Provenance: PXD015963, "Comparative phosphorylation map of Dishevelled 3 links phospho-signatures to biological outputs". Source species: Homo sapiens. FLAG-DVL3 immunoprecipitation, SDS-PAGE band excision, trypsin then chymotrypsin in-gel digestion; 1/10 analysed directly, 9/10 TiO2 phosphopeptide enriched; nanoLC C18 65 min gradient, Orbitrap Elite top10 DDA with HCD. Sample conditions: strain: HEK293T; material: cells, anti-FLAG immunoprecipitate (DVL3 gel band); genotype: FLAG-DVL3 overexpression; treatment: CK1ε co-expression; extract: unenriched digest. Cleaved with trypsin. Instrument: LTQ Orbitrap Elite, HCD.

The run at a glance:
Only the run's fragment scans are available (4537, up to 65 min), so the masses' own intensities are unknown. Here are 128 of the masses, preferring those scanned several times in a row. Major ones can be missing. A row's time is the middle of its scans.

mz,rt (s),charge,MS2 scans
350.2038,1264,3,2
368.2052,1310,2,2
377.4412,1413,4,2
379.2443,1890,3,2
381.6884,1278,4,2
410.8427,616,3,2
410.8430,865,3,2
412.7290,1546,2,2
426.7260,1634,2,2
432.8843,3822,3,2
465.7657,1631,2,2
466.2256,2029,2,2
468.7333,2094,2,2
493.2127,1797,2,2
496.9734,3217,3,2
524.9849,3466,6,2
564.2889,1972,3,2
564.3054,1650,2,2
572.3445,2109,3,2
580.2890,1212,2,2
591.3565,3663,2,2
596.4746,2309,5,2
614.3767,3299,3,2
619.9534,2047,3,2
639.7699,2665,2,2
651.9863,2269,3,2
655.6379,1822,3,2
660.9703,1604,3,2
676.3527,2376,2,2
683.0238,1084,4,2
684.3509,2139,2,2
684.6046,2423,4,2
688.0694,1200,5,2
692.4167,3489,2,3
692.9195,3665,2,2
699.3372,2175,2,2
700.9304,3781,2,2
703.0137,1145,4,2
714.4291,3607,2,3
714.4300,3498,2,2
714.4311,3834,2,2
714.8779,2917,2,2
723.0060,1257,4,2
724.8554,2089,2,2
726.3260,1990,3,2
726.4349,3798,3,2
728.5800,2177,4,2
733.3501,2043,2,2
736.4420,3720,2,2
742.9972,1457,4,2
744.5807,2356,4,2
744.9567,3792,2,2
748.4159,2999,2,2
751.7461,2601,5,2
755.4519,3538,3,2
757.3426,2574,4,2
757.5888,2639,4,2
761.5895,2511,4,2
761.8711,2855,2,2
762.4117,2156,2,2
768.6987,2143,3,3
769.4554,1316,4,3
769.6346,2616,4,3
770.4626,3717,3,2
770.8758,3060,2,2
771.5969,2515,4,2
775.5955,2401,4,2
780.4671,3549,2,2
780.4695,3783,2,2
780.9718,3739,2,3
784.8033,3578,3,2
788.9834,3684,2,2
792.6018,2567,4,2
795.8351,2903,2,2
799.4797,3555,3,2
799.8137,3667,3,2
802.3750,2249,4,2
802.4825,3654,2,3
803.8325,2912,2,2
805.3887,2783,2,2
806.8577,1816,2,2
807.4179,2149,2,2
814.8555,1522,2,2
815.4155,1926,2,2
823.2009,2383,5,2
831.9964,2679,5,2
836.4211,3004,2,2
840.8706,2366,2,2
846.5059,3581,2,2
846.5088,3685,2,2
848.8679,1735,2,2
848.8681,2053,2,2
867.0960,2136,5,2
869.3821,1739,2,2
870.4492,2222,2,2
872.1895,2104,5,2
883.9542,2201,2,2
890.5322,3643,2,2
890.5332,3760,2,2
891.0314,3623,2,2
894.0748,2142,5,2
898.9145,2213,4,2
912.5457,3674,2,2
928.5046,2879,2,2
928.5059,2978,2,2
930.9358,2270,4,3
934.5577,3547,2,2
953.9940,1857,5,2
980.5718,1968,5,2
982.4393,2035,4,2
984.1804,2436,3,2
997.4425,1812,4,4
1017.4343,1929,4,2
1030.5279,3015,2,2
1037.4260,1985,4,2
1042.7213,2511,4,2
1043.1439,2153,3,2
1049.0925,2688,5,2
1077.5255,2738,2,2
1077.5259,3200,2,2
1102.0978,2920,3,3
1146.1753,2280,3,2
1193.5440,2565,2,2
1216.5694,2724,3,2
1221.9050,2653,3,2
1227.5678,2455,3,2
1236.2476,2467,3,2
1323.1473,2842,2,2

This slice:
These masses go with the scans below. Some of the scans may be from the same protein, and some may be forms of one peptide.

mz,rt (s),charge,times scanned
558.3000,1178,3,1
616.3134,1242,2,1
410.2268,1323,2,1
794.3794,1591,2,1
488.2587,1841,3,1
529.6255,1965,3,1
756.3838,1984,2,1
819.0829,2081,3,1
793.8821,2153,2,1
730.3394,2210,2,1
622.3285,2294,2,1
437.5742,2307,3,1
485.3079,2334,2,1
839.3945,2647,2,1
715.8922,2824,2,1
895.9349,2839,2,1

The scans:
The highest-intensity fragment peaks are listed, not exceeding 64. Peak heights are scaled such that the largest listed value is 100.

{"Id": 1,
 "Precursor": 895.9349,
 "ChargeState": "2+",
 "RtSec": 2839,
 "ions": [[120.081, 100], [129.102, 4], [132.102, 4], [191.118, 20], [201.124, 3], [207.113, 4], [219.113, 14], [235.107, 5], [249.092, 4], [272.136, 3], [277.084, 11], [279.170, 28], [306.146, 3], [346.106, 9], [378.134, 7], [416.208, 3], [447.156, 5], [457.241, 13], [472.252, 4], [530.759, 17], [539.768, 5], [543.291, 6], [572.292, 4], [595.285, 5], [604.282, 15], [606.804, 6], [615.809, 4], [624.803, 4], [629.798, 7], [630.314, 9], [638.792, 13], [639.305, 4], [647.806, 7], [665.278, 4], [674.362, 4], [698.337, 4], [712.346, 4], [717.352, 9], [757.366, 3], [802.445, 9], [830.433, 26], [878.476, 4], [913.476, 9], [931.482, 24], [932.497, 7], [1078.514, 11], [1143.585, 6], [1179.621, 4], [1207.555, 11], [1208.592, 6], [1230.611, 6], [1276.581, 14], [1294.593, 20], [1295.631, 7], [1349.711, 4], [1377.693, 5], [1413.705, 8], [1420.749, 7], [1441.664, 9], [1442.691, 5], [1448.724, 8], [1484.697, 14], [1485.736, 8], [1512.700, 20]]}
Peak assignments:
y1 132.102
y2 279.170
b2 272.136
b4 472.252
b5 543.291
b6 630.314
b7 717.352
b8 830.433
b9 931.482
b10 1078.514
b10++ 539.768
b11 1207.555
b11++ 604.282
b12 1294.593
b12++ 647.806
b13 1441.664
b14 1512.700
b9-H2O 913.476
b9-H2O++ 457.241
b10-H2O++ 530.759
b11-H2O++ 595.285
b12-H2O 1276.581
b12-H2O++ 638.792
a8 802.445
a14 1484.697
int(FA-CO) 191.118
int(LS) 201.124
int(SF-CO) 207.113
int(FA) 219.113
int(SF) 235.107
int(TM(ox)) 249.092
int(M(ox)E) 277.084
int(SFA) 306.146
int(TM(ox)E) 378.134
immonium F 120.081
What it could be:
#1 DRLSASSLTM(ox)ESFAFL	99%
Protein: Heterogeneous nuclear ribonucleoprotein U (HNRNPU, Q00839)

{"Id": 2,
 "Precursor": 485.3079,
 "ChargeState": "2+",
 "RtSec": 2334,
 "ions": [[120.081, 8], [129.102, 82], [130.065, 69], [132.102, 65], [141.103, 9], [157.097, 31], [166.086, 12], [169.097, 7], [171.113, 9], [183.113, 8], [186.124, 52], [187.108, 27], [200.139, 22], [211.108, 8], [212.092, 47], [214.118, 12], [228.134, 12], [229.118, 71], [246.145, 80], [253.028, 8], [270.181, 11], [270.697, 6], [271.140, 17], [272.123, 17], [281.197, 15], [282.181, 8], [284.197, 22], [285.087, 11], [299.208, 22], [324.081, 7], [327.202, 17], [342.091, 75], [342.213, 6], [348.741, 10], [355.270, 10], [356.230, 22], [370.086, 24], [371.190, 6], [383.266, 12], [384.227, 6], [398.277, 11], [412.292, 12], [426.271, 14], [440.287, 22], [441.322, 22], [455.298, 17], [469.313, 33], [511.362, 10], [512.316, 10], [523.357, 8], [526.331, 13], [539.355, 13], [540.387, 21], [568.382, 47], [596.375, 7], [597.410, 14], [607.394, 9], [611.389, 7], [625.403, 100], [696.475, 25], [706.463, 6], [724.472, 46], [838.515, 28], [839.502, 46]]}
Peak assignments:
y1 132.102
y2 246.145
b2 186.124
b3 299.208
b4 356.230
b5 469.313
b6 568.382
b7 625.403
b8 724.472
b9 838.515
y2-H2O 228.134
y2-NH3 229.118
y3-H2O 327.202
y4-H2O 384.227
b2-NH3 169.097
b3-H2O 281.197
b3-NH3 282.181
b7-H2O 607.394
b8-H2O 706.463
a5 441.322
a6 540.387
a7 597.410
a8 696.475
int(VG-CO) 129.102
int(VG) 157.097
int(LG) 171.113
int(VN) 214.118
int(GLV) 270.181
int(GVN) 271.140
int(LGL) 284.197
int(LGLV) 383.266
int(KLGL) 412.292
What it could be:
#1 GKLGLVGVNL	99%
Protein: ATP-citrate synthase (ACLY, P53396)

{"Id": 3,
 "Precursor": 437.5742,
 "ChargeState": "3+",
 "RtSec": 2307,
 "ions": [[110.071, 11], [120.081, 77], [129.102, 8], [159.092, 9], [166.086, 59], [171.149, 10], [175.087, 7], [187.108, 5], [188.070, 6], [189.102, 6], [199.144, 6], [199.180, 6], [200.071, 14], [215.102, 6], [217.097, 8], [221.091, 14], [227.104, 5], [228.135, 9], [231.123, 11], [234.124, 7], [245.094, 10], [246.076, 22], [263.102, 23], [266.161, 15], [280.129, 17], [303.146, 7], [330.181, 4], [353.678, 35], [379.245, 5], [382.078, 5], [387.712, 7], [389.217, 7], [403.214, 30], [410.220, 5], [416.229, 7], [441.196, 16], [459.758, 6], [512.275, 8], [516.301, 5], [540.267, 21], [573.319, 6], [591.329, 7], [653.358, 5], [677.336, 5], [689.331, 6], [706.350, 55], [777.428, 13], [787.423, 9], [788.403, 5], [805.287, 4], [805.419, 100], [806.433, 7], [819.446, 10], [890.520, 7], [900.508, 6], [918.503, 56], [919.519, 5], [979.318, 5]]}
Peak assignments:
y1 166.086
y2 280.129
b2 266.161
b5 591.329
b6 706.350
b6++ 353.678
b7 805.419
b7++ 403.214
b8 918.503
b8++ 459.758
b9++ 516.301
b10++ 573.319
y2-NH3 263.102
b6-NH3 689.331
a7 777.428
int(VD-CO) 187.108
int(VD) 215.102
int(PE) 227.104
int(IN) 228.135
int(PEVD) 441.196
int(PEVDV) 540.267
immonium H 110.071
immonium F 120.081
What it could be:
#1 KHPEVDVLINF	99%
Protein: ATP-citrate synthase (ACLY, P53396)

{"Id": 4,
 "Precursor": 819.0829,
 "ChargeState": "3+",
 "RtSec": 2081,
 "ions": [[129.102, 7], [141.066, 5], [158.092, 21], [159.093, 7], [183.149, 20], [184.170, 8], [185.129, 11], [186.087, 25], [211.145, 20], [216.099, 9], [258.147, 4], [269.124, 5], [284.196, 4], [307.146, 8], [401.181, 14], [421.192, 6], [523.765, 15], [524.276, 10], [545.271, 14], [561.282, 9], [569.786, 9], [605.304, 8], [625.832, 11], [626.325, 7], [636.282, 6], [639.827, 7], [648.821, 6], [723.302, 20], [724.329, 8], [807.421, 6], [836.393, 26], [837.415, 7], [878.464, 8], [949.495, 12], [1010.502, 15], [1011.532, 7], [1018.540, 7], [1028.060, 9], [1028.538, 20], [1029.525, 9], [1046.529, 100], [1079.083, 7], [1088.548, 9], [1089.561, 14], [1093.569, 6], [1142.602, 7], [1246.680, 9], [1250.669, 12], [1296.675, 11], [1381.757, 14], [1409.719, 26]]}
Peak assignments:
y2 307.146
y3 421.192
y5 636.282
y6 723.302
y7 836.393
y8 949.495
y9 1046.529
y9++ 523.765
b2 186.087
b4 401.181
b9 1010.502
b10++ 569.786
b11++ 605.304
b12++ 648.821
b13 1409.719
y1-H2O 129.102
y9-H2O 1028.538
y10-NH3 1142.602
a2 158.092
int(LP-CO) 183.149
int(LP) 211.145
int(NT) 216.099
What it could be:
#1 NANTPDRLQQASLPLLSNTNC(cam)K	99%
Protein: Chymotrypsinogen A (P00766, Bos taurus), a common contaminant

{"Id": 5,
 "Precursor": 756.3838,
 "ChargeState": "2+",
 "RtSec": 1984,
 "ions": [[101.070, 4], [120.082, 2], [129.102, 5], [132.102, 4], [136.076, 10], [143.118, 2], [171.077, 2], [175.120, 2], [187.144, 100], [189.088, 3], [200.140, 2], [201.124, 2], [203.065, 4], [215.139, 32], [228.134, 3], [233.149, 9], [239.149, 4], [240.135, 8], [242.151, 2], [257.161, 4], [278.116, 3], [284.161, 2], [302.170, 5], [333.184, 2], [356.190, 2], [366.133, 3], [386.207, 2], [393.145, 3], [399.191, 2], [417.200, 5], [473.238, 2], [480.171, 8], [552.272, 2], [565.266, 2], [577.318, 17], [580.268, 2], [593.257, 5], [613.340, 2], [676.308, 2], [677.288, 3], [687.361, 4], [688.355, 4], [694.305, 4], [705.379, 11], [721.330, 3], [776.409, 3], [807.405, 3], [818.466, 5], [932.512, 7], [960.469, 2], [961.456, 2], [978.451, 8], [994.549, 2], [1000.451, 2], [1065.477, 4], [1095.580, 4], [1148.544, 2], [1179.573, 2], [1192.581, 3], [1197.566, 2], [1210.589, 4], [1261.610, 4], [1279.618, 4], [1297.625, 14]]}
Peak assignments:
y1 132.102
y2 233.149
y5 577.318
y6 705.379
y7 818.466
y8 932.512
y9 1095.580
y10 1210.589
y11 1297.625
b2 215.139
b3 302.170
b4 417.200
b5 580.268
b6 694.305
b10 1192.581
b11 1279.618
y6-H2O 687.361
y6-NH3 688.355
b3-H2O 284.161
b4-H2O 399.191
b6-NH3 677.288
b11-H2O 1261.610
a2 187.144
int(ST-H2O) 171.077
int(ST) 189.088
int(NI-CO) 200.140
int(LS) 201.124
int(SD) 203.065
int(NI) 228.134
int(IQ) 242.151
int(QK) 257.161
int(YN) 278.116
int(NIQ) 356.190
int(SDY) 366.133
int(QKE) 386.207
int(QKES) 473.238
int(SDYN) 480.171
immonium Q 101.070
immonium Y 136.076
What it could be:
#1 TLSDYNIQKESTL	99%
Protein: Ubiquitin-ribosomal protein eL40 fusion protein (UBA52, P62987) (or a close relative)

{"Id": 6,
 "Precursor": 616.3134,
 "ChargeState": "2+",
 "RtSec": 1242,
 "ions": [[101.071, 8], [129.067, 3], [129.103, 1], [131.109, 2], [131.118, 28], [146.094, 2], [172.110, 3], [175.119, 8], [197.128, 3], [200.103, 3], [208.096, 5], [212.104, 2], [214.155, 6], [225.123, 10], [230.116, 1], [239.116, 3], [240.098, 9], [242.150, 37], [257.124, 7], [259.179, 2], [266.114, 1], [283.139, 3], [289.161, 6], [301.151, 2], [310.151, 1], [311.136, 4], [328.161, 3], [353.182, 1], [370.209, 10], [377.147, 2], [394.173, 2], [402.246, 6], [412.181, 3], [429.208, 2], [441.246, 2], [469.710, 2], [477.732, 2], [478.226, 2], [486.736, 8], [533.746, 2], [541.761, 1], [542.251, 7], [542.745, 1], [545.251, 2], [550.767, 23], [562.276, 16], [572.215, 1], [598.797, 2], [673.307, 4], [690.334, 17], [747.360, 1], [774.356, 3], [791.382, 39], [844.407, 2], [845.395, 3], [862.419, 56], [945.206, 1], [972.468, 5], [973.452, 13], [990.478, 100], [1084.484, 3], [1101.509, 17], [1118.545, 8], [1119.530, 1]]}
Peak assignments:
y1 175.119
y2 289.161
y3 402.246
y4 562.276
y5 690.334
y6 791.382
y7 862.419
y8 990.478
y9 1118.545
b2 242.150
b3 370.209
b4 441.246
y4-NH3 545.251
y5-NH3 673.307
y6-NH3 774.356
y7-H2O 844.407
y7-NH3 845.395
y8-H2O 972.468
y8-NH3 973.452
y8-H2O++ 486.736
y9-NH3 1101.509
y9-H2O++ 550.767
b2-NH3 225.123
b3-NH3 353.182
a2 214.155
int(QA-CO) 172.110
int(QA) 200.103
int(QQ) 257.124
int(QAT-H2O) 283.139
int(QAT) 301.151
int(QQA) 328.161
int(QQAT) 429.208
immonium Q 101.071
What it could be:
#1 IQQATQC(cam)LNR	99%
Protein: Heterogeneous nuclear ribonucleoprotein U-like protein 1 (HNRNPUL1, Q9BUJ2)

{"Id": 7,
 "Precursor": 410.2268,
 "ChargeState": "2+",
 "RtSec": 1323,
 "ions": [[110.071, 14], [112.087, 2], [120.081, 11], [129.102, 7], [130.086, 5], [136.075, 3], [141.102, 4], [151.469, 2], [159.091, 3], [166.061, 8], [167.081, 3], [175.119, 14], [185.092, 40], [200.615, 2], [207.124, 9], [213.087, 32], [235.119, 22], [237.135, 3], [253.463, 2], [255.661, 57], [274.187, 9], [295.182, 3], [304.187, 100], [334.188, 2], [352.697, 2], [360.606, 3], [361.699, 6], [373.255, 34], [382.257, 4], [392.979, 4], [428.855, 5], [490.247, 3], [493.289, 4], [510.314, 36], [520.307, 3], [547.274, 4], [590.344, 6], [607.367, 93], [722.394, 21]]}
Peak assignments:
y1 175.119
y2 274.187
y3 373.255
y4 510.314
y4++ 255.661
y5 607.367
y5++ 304.187
y6 722.394
y6++ 361.699
b2 213.087
y4-NH3 493.289
y5-NH3 590.344
y6-H2O++ 352.697
a2 185.092
int(PH-CO) 207.124
int(PH) 235.119
int(HV) 237.135
int(PHV) 334.188
immonium H 110.071
immonium R-NH3 112.087
What it could be:
#1 PDPHVVR	99%
Protein: Heterogeneous nuclear ribonucleoprotein U-like protein 1 (HNRNPUL1, Q9BUJ2)

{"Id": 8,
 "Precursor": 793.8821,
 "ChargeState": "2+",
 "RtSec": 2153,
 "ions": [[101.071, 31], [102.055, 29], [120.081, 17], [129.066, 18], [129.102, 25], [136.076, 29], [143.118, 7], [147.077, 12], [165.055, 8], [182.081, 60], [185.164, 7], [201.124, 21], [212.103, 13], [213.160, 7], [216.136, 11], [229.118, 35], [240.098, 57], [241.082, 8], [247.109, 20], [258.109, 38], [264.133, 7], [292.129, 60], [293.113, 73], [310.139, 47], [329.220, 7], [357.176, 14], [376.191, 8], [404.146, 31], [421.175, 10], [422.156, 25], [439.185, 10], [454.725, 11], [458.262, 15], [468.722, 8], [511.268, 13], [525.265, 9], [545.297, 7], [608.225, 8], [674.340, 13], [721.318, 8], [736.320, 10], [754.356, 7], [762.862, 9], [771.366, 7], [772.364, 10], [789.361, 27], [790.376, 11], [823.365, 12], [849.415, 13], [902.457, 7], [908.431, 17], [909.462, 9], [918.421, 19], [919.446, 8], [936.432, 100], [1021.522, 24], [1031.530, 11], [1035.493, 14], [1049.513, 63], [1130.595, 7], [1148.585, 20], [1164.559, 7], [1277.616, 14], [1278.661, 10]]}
Peak assignments:
y1 182.081
y2 310.139
y3 439.185
b2 201.124
b3 329.220
b4 458.262
b5 545.297
b6 674.340
b7 789.361
b8 936.432
b8++ 468.722
b9 1049.513
b9++ 525.265
b10 1148.585
b11 1277.616
y2-H2O 292.129
y2-NH3 293.113
y3-H2O 421.175
y3-NH3 422.156
b7-H2O 771.366
b8-H2O 918.421
b10-H2O 1130.595
a8 908.431
a9 1021.522
int(IV-CO) 185.164
int(IV) 213.160
int(SK) 216.136
int(VE) 229.118
int(EQ-H2O) 240.098
int(EQ) 258.109
int(VEQ) 357.176
immonium Q 101.071
immonium E 102.055
immonium F 120.081
immonium Y 136.076
What it could be:
#1 ISKESEDFIVEQY	99%
Protein: DNA replication licensing factor MCM6 (MCM6, Q14566)

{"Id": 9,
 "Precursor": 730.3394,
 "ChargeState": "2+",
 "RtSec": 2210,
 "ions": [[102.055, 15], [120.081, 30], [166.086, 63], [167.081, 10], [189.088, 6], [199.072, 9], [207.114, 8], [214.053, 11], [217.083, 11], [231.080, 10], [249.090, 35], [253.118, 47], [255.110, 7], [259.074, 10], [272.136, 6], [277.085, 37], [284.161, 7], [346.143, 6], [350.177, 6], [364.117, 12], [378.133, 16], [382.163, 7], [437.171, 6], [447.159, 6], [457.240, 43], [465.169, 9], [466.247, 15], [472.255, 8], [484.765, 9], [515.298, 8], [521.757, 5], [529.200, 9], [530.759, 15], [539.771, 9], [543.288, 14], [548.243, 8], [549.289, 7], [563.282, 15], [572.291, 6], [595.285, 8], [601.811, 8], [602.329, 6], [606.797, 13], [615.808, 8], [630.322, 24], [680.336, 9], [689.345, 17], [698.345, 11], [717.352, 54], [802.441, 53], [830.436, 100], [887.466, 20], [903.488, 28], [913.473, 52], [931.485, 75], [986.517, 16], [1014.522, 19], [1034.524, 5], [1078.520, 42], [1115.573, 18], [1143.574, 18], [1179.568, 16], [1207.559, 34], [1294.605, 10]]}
Relative to scan 1, the neutral mass is about 331.19 Da lighter. Recurring here: scan 1's b6, b7, b8, b9, b10, b10++, b11 and b12.
Peak assignments:
y1 166.086
y2 253.118
y3 382.163
y4 529.200
b2 272.136
b4 472.255
b5 543.288
b6 630.322
b7 717.352
b8 830.436
b9 931.485
b9++ 466.247
b10 1078.520
b10++ 539.771
b11 1207.559
b12 1294.605
b2-NH3 255.110
b7-H2O++ 350.177
b9-H2O 913.473
b9-H2O++ 457.240
b10-CH4SO 1014.522
b10-H2O++ 530.759
b11-H2O++ 595.285
a6 602.329
a8 802.441
a9 903.488
a11 1179.568
prec-CH4SO++ 698.345
int(ES-CO) 189.088
int(ES-H2O) 199.072
int(ES) 217.083
int(TM(ox)-H2O) 231.080
int(TM(ox)) 249.090
int(M(ox)E-H2O) 259.074
int(M(ox)E) 277.085
int(M(ox)ES) 364.117
int(TM(ox)E) 378.133
immonium E 102.055
immonium F 120.081
What it could be:
#1 DRLSASSLTM(ox)ESF	99%
Protein: Heterogeneous nuclear ribonucleoprotein U (HNRNPU, Q00839)

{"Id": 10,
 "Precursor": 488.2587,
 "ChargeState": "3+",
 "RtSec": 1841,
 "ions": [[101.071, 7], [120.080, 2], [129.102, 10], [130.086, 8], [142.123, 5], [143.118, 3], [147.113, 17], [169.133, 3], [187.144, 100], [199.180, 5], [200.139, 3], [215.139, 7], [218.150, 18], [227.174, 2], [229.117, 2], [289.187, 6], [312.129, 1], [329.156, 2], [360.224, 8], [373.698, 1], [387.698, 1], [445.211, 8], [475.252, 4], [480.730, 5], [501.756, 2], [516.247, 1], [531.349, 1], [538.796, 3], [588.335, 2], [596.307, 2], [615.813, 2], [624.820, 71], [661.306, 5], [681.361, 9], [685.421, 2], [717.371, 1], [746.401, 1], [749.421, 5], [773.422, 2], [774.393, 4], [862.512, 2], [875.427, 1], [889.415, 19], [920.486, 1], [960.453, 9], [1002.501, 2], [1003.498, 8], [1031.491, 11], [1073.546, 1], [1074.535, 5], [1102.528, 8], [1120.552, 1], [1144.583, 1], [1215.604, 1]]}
Peak assignments:
y1 147.113
y2 218.150
y3 289.187
y4 360.224
y5 475.252
y6 588.335
y9 773.422
y10 920.486
y11++ 538.796
y12++ 596.307
y13++ 624.820
y14++ 681.361
b2 215.139
y1-H2O 129.102
y1-NH3 130.086
y2-H2O 200.139
y13-H2O++ 615.813
a2 187.144
int(LD) 229.117
int(GDR) 329.156
immonium F 120.080
What it could be:
#1 TIGDRFGGALDAAAK	99%
Protein: ATP-citrate synthase (ACLY, P53396)

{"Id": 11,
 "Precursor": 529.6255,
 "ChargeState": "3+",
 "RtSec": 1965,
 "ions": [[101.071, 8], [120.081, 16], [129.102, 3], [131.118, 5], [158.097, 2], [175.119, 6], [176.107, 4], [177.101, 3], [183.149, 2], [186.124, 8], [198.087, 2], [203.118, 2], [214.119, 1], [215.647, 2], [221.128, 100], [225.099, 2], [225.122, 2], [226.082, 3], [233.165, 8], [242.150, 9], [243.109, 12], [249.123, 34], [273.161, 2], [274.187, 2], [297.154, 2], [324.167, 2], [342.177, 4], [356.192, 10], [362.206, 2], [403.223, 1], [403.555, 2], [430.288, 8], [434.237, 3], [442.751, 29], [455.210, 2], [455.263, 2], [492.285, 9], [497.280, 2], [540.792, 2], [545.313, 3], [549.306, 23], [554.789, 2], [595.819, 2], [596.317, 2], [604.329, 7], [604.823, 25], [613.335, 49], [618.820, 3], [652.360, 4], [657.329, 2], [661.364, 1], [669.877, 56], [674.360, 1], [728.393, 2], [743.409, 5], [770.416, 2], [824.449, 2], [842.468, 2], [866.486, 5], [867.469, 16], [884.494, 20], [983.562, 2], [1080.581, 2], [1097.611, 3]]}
Peak assignments:
y1 175.119
y2 274.187
y3 430.288
y3++ 215.647
y4 545.313
y4++ 273.161
y5 674.360
y7 884.494
y7++ 442.751
y8 983.562
y8++ 492.285
y9 1097.611
y9++ 549.306
y10++ 613.335
y11++ 669.877
y12++ 743.409
b2 249.123
b3 362.206
y5-NH3 657.329
y6-NH3 770.416
y7-H2O 866.486
y7-NH3 867.469
y7-NH3++ 434.237
y9-NH3 1080.581
y9-NH3++ 540.792
y10-H2O++ 604.329
y10-NH3++ 604.823
y11-NH3++ 661.364
a2 221.128
int(NV-CO) 186.124
int(NV) 214.119
int(IQ) 242.150
int(QN) 243.109
int(QNV) 342.177
int(IQN) 356.192
int(PLED) 455.210
int(IQNV) 455.263
immonium Q 101.071
immonium F 120.081
What it could be:
#1 TFIQNVPLEDRVR	99%
Protein: Heterogeneous nuclear ribonucleoprotein U (HNRNPU, Q00839)

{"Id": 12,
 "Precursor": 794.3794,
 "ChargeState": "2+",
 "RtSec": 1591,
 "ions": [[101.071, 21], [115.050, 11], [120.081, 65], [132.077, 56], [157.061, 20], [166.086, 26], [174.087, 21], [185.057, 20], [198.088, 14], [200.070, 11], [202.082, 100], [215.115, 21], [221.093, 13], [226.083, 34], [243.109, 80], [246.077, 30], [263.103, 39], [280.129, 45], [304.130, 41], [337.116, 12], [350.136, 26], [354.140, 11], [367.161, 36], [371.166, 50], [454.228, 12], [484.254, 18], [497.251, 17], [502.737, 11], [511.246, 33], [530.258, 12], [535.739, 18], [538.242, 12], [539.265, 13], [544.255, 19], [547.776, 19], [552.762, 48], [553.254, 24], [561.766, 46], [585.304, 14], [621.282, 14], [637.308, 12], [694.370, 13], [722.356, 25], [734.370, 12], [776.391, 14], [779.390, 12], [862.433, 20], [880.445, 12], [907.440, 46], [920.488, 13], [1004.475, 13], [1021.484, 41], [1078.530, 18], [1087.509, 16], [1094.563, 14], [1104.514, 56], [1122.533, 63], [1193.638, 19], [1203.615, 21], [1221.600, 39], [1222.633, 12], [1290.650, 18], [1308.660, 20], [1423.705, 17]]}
Peak assignments:
y1 166.086
y2 280.129
y3 367.161
y10 1104.514
y10++ 552.762
b2 243.109
b3 371.166
b4 484.254
b5 585.304
b6 722.356
b8 907.440
b8++ 454.228
b9 1021.484
b9++ 511.246
b10 1122.533
b10++ 561.766
b11 1221.600
y2-NH3 263.103
y3-NH3 350.136
b2-NH3 226.083
b3-NH3 354.140
b9-NH3++ 502.737
b10-NH3++ 553.254
a2 215.115
int(SN-CO) 174.087
int(SN) 202.082
immonium Q 101.071
immonium F 120.081
What it could be:
#1 NQQITHANNTVSNF	99%
Protein: Heat shock protein 105 kDa (HSPH1, Q92598)

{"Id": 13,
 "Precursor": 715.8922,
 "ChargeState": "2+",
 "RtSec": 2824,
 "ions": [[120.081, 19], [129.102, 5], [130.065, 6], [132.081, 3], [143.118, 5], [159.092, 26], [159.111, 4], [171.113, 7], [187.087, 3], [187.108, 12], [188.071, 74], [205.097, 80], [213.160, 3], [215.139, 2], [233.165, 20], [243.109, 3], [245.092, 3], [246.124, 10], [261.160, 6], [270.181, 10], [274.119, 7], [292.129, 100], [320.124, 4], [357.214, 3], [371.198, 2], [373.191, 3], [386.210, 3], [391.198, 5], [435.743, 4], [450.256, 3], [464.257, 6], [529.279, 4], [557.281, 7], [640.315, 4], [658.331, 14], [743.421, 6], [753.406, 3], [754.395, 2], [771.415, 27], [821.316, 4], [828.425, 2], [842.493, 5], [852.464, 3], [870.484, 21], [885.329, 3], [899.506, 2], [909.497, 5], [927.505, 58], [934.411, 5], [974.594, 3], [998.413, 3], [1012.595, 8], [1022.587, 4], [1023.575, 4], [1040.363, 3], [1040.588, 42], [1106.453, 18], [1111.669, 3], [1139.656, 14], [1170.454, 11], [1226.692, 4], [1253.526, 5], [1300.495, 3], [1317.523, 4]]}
Peak assignments:
y1 205.097
y2 292.129
y3 391.198
b5 557.281
b6 658.331
b7 771.415
b7++ 386.210
b8 870.484
b8++ 435.743
b9 927.505
b9++ 464.257
b10 1040.588
b11 1139.656
b12 1226.692
y1-H2O 187.087
y2-H2O 274.119
y3-H2O 373.191
b6-H2O 640.315
b7-H2O 753.406
b7-NH3 754.395
b8-H2O 852.464
b9-H2O 909.497
b10-H2O 1022.587
a7 743.421
a8 842.493
a9 899.506
a10 1012.595
a11 1111.669
int(GI-CO) 143.118
int(VS-CO) 159.111
int(GI) 171.113
int(VS) 187.108
int(LV) 213.160
int(TL) 215.139
int(NGA) 243.109
int(LVG) 270.181
int(GIVS) 357.214
immonium W 159.092
What it could be:
#1 KNGAWTLVGIVSW	99%
Protein: Chymotrypsinogen A (P00766, Bos taurus), a common contaminant

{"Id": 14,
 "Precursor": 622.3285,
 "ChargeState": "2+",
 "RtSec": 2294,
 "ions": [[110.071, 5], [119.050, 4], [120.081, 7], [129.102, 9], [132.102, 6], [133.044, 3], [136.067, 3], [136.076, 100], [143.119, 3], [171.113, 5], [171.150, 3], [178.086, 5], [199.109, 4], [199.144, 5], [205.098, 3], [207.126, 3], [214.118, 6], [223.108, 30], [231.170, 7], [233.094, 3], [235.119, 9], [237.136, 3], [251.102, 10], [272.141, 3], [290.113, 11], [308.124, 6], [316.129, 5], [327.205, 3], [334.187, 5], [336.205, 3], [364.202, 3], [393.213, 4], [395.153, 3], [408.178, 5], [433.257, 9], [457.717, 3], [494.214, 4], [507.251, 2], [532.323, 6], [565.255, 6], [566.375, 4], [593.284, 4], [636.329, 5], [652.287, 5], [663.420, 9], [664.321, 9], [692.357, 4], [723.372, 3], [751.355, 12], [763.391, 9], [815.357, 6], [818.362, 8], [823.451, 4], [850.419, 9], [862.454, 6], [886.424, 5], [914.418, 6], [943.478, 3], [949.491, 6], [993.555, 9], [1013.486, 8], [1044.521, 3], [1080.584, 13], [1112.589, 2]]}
Peak assignments:
y1 132.102
y2 231.170
y5 566.375
y6 663.420
y7 823.451
y9 993.555
y10 1080.584
b2 251.102
b3 308.124
b7 815.357
b7++ 408.178
b8 914.418
b8++ 457.717
b9 1013.486
b9++ 507.251
b2-H2O 233.094
b3-H2O 290.113
a2 223.108
a8 886.424
int(GL-CO) 143.119
int(GL) 171.113
int(VV-CO) 171.150
int(VV) 199.144
int(PH-CO) 207.126
int(PH) 235.119
int(HV) 237.136
int(PHV) 334.187
int(HVV) 336.205
int(C(cam)PH) 395.153
int(PHVV) 433.257
int(PHVVV) 532.323
immonium H 110.071
immonium C(cam) 133.044
immonium Y 136.076
What it could be:
#1 YSGLC(cam)PHVVVL	99%
Protein: C-1-tetrahydrofolate synthase, cytoplasmic (MTHFD1, P11586)

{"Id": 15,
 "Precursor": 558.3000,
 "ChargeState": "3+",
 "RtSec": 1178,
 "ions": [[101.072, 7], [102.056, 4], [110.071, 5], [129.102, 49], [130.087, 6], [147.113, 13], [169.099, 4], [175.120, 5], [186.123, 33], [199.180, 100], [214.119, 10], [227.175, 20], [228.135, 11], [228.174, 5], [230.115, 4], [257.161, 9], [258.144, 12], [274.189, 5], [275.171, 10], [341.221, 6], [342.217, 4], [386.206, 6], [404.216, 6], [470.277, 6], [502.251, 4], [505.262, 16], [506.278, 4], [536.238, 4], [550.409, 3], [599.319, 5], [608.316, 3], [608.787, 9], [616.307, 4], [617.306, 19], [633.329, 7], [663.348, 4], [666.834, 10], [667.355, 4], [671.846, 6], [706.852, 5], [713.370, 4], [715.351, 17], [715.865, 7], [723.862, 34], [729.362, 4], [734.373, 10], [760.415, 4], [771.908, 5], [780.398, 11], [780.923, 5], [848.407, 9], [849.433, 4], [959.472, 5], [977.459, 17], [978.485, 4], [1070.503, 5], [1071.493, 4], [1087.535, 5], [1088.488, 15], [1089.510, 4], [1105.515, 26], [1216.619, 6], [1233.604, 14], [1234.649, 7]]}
Peak assignments:
y1 147.113
y2 275.171
y3 404.216
y4 505.262
y5 633.329
y6 734.373
y7 848.407
y8 977.459
y9 1105.515
y10 1233.604
y10++ 617.306
y11++ 666.834
y12++ 723.862
y13++ 780.398
b2 227.175
b3 341.221
y1-H2O 129.102
y1-NH3 130.087
y2-H2O 257.161
y2-NH3 258.144
y3-H2O 386.206
y9-NH3 1088.488
y10-NH3++ 608.787
y12-NH3++ 715.351
a2 199.180
int(NV-CO) 186.123
int(NV) 214.119
int(IN) 228.135
int(TQ) 230.115
immonium Q 101.072
immonium E 102.056
What it could be:
#1 LINVKQENTQTEQK	99%
Protein: Kinesin-1 heavy chain (KIF5B, P33176)

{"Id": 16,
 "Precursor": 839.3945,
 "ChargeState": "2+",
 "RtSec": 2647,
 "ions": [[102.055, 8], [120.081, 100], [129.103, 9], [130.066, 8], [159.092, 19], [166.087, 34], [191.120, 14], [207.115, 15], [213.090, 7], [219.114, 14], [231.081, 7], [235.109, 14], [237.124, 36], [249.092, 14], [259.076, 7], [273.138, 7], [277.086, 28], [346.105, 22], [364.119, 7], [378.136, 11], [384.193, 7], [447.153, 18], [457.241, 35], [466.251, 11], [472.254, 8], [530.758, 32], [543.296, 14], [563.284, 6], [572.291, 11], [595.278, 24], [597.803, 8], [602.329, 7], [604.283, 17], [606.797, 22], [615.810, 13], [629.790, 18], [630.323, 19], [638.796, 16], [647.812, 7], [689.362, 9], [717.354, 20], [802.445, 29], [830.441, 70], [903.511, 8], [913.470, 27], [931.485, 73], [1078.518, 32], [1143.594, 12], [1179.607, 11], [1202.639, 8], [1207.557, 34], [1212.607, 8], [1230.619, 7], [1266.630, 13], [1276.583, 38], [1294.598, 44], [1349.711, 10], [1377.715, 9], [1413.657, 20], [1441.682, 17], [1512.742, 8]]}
Compared with scan 1, this peptide measures about 113.08 Da lighter. The peaks in common include that scan's b8, b9, b10, b11, b11++, b12, b12++ and b13. Moved by the same mass: scan 1's y2 to 166.087 (y1 here).
Peak assignments:
y1 166.087
y2 237.124
y3 384.193
b4 472.254
b5 543.296
b6 630.323
b7 717.354
b8 830.441
b9 931.485
b9++ 466.251
b10 1078.518
b11 1207.557
b11++ 604.283
b12 1294.598
b12++ 647.812
b13 1441.682
y2-H2O 219.114
b9-H2O 913.470
b9-H2O++ 457.241
b10-H2O++ 530.758
b11-H2O++ 595.278
b12-H2O 1276.583
b12-H2O++ 638.796
a6 602.329
a7 689.362
a8 802.445
int(SF-CO) 207.115
int(TM(ox)-H2O) 231.081
int(SF) 235.109
int(TM(ox)) 249.092
int(M(ox)E-H2O) 259.076
int(M(ox)E) 277.086
int(M(ox)ES-H2O) 346.105
int(M(ox)ES) 364.119
int(TM(ox)E) 378.136
immonium E 102.055
immonium F 120.081
What it could be:
#1 DRLSASSLTM(ox)ESFAF	99%
Protein: Heterogeneous nuclear ribonucleoprotein U (HNRNPU, Q00839)

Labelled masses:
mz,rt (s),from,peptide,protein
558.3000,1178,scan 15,LINVKQENTQTEQK,KIF5B
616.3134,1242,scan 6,IQQATQC(cam)LNR,HNRNPUL1
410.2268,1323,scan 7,PDPHVVR,HNRNPUL1
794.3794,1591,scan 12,NQQITHANNTVSNF,HSPH1
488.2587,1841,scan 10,TIGDRFGGALDAAAK,ACLY
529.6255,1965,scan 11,TFIQNVPLEDRVR,HNRNPU
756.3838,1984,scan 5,TLSDYNIQKESTL,UBA52 (or a close relative)
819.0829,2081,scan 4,NANTPDRLQQASLPLLSNTNC(cam)K,"Chymotrypsinogen A (P00766) of Bos taurus, a contaminant"
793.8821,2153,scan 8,ISKESEDFIVEQY,MCM6
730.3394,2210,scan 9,DRLSASSLTM(ox)ESF,HNRNPU
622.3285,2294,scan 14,YSGLC(cam)PHVVVL,MTHFD1
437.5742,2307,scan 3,KHPEVDVLINF,ACLY
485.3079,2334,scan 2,GKLGLVGVNL,ACLY
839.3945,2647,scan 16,DRLSASSLTM(ox)ESFAF,HNRNPU
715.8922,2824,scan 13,KNGAWTLVGIVSW,"Chymotrypsinogen A (P00766) of Bos taurus, a contaminant"
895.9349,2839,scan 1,DRLSASSLTM(ox)ESFAFL,HNRNPU

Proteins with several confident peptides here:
- Scans 1, 9, 11 and 16: 4 peptides of Heterogeneous nuclear ribonucleoprotein U (HNRNPU, Q00839). These scans cover residues 304-319 and 474-486 of its 825 residues.
- Scans 2, 3 and 10: 3 peptides of ATP-citrate synthase (ACLY, P53396). These scans cover residues 67-76, 562-572 and 930-944 of its 1101 residues.
- Scans 4 and 13: 2 peptides of Chymotrypsinogen A (P00766, Bos taurus), a common contaminant. These scans cover residues 148-169 and 203-215 of its 245 residues.
- Scans 6 and 7: 2 peptides of Heterogeneous nuclear ribonucleoprotein U-like protein 1 (HNRNPUL1, Q9BUJ2). These scans cover residues 277-283 and 481-490 of its 856 residues.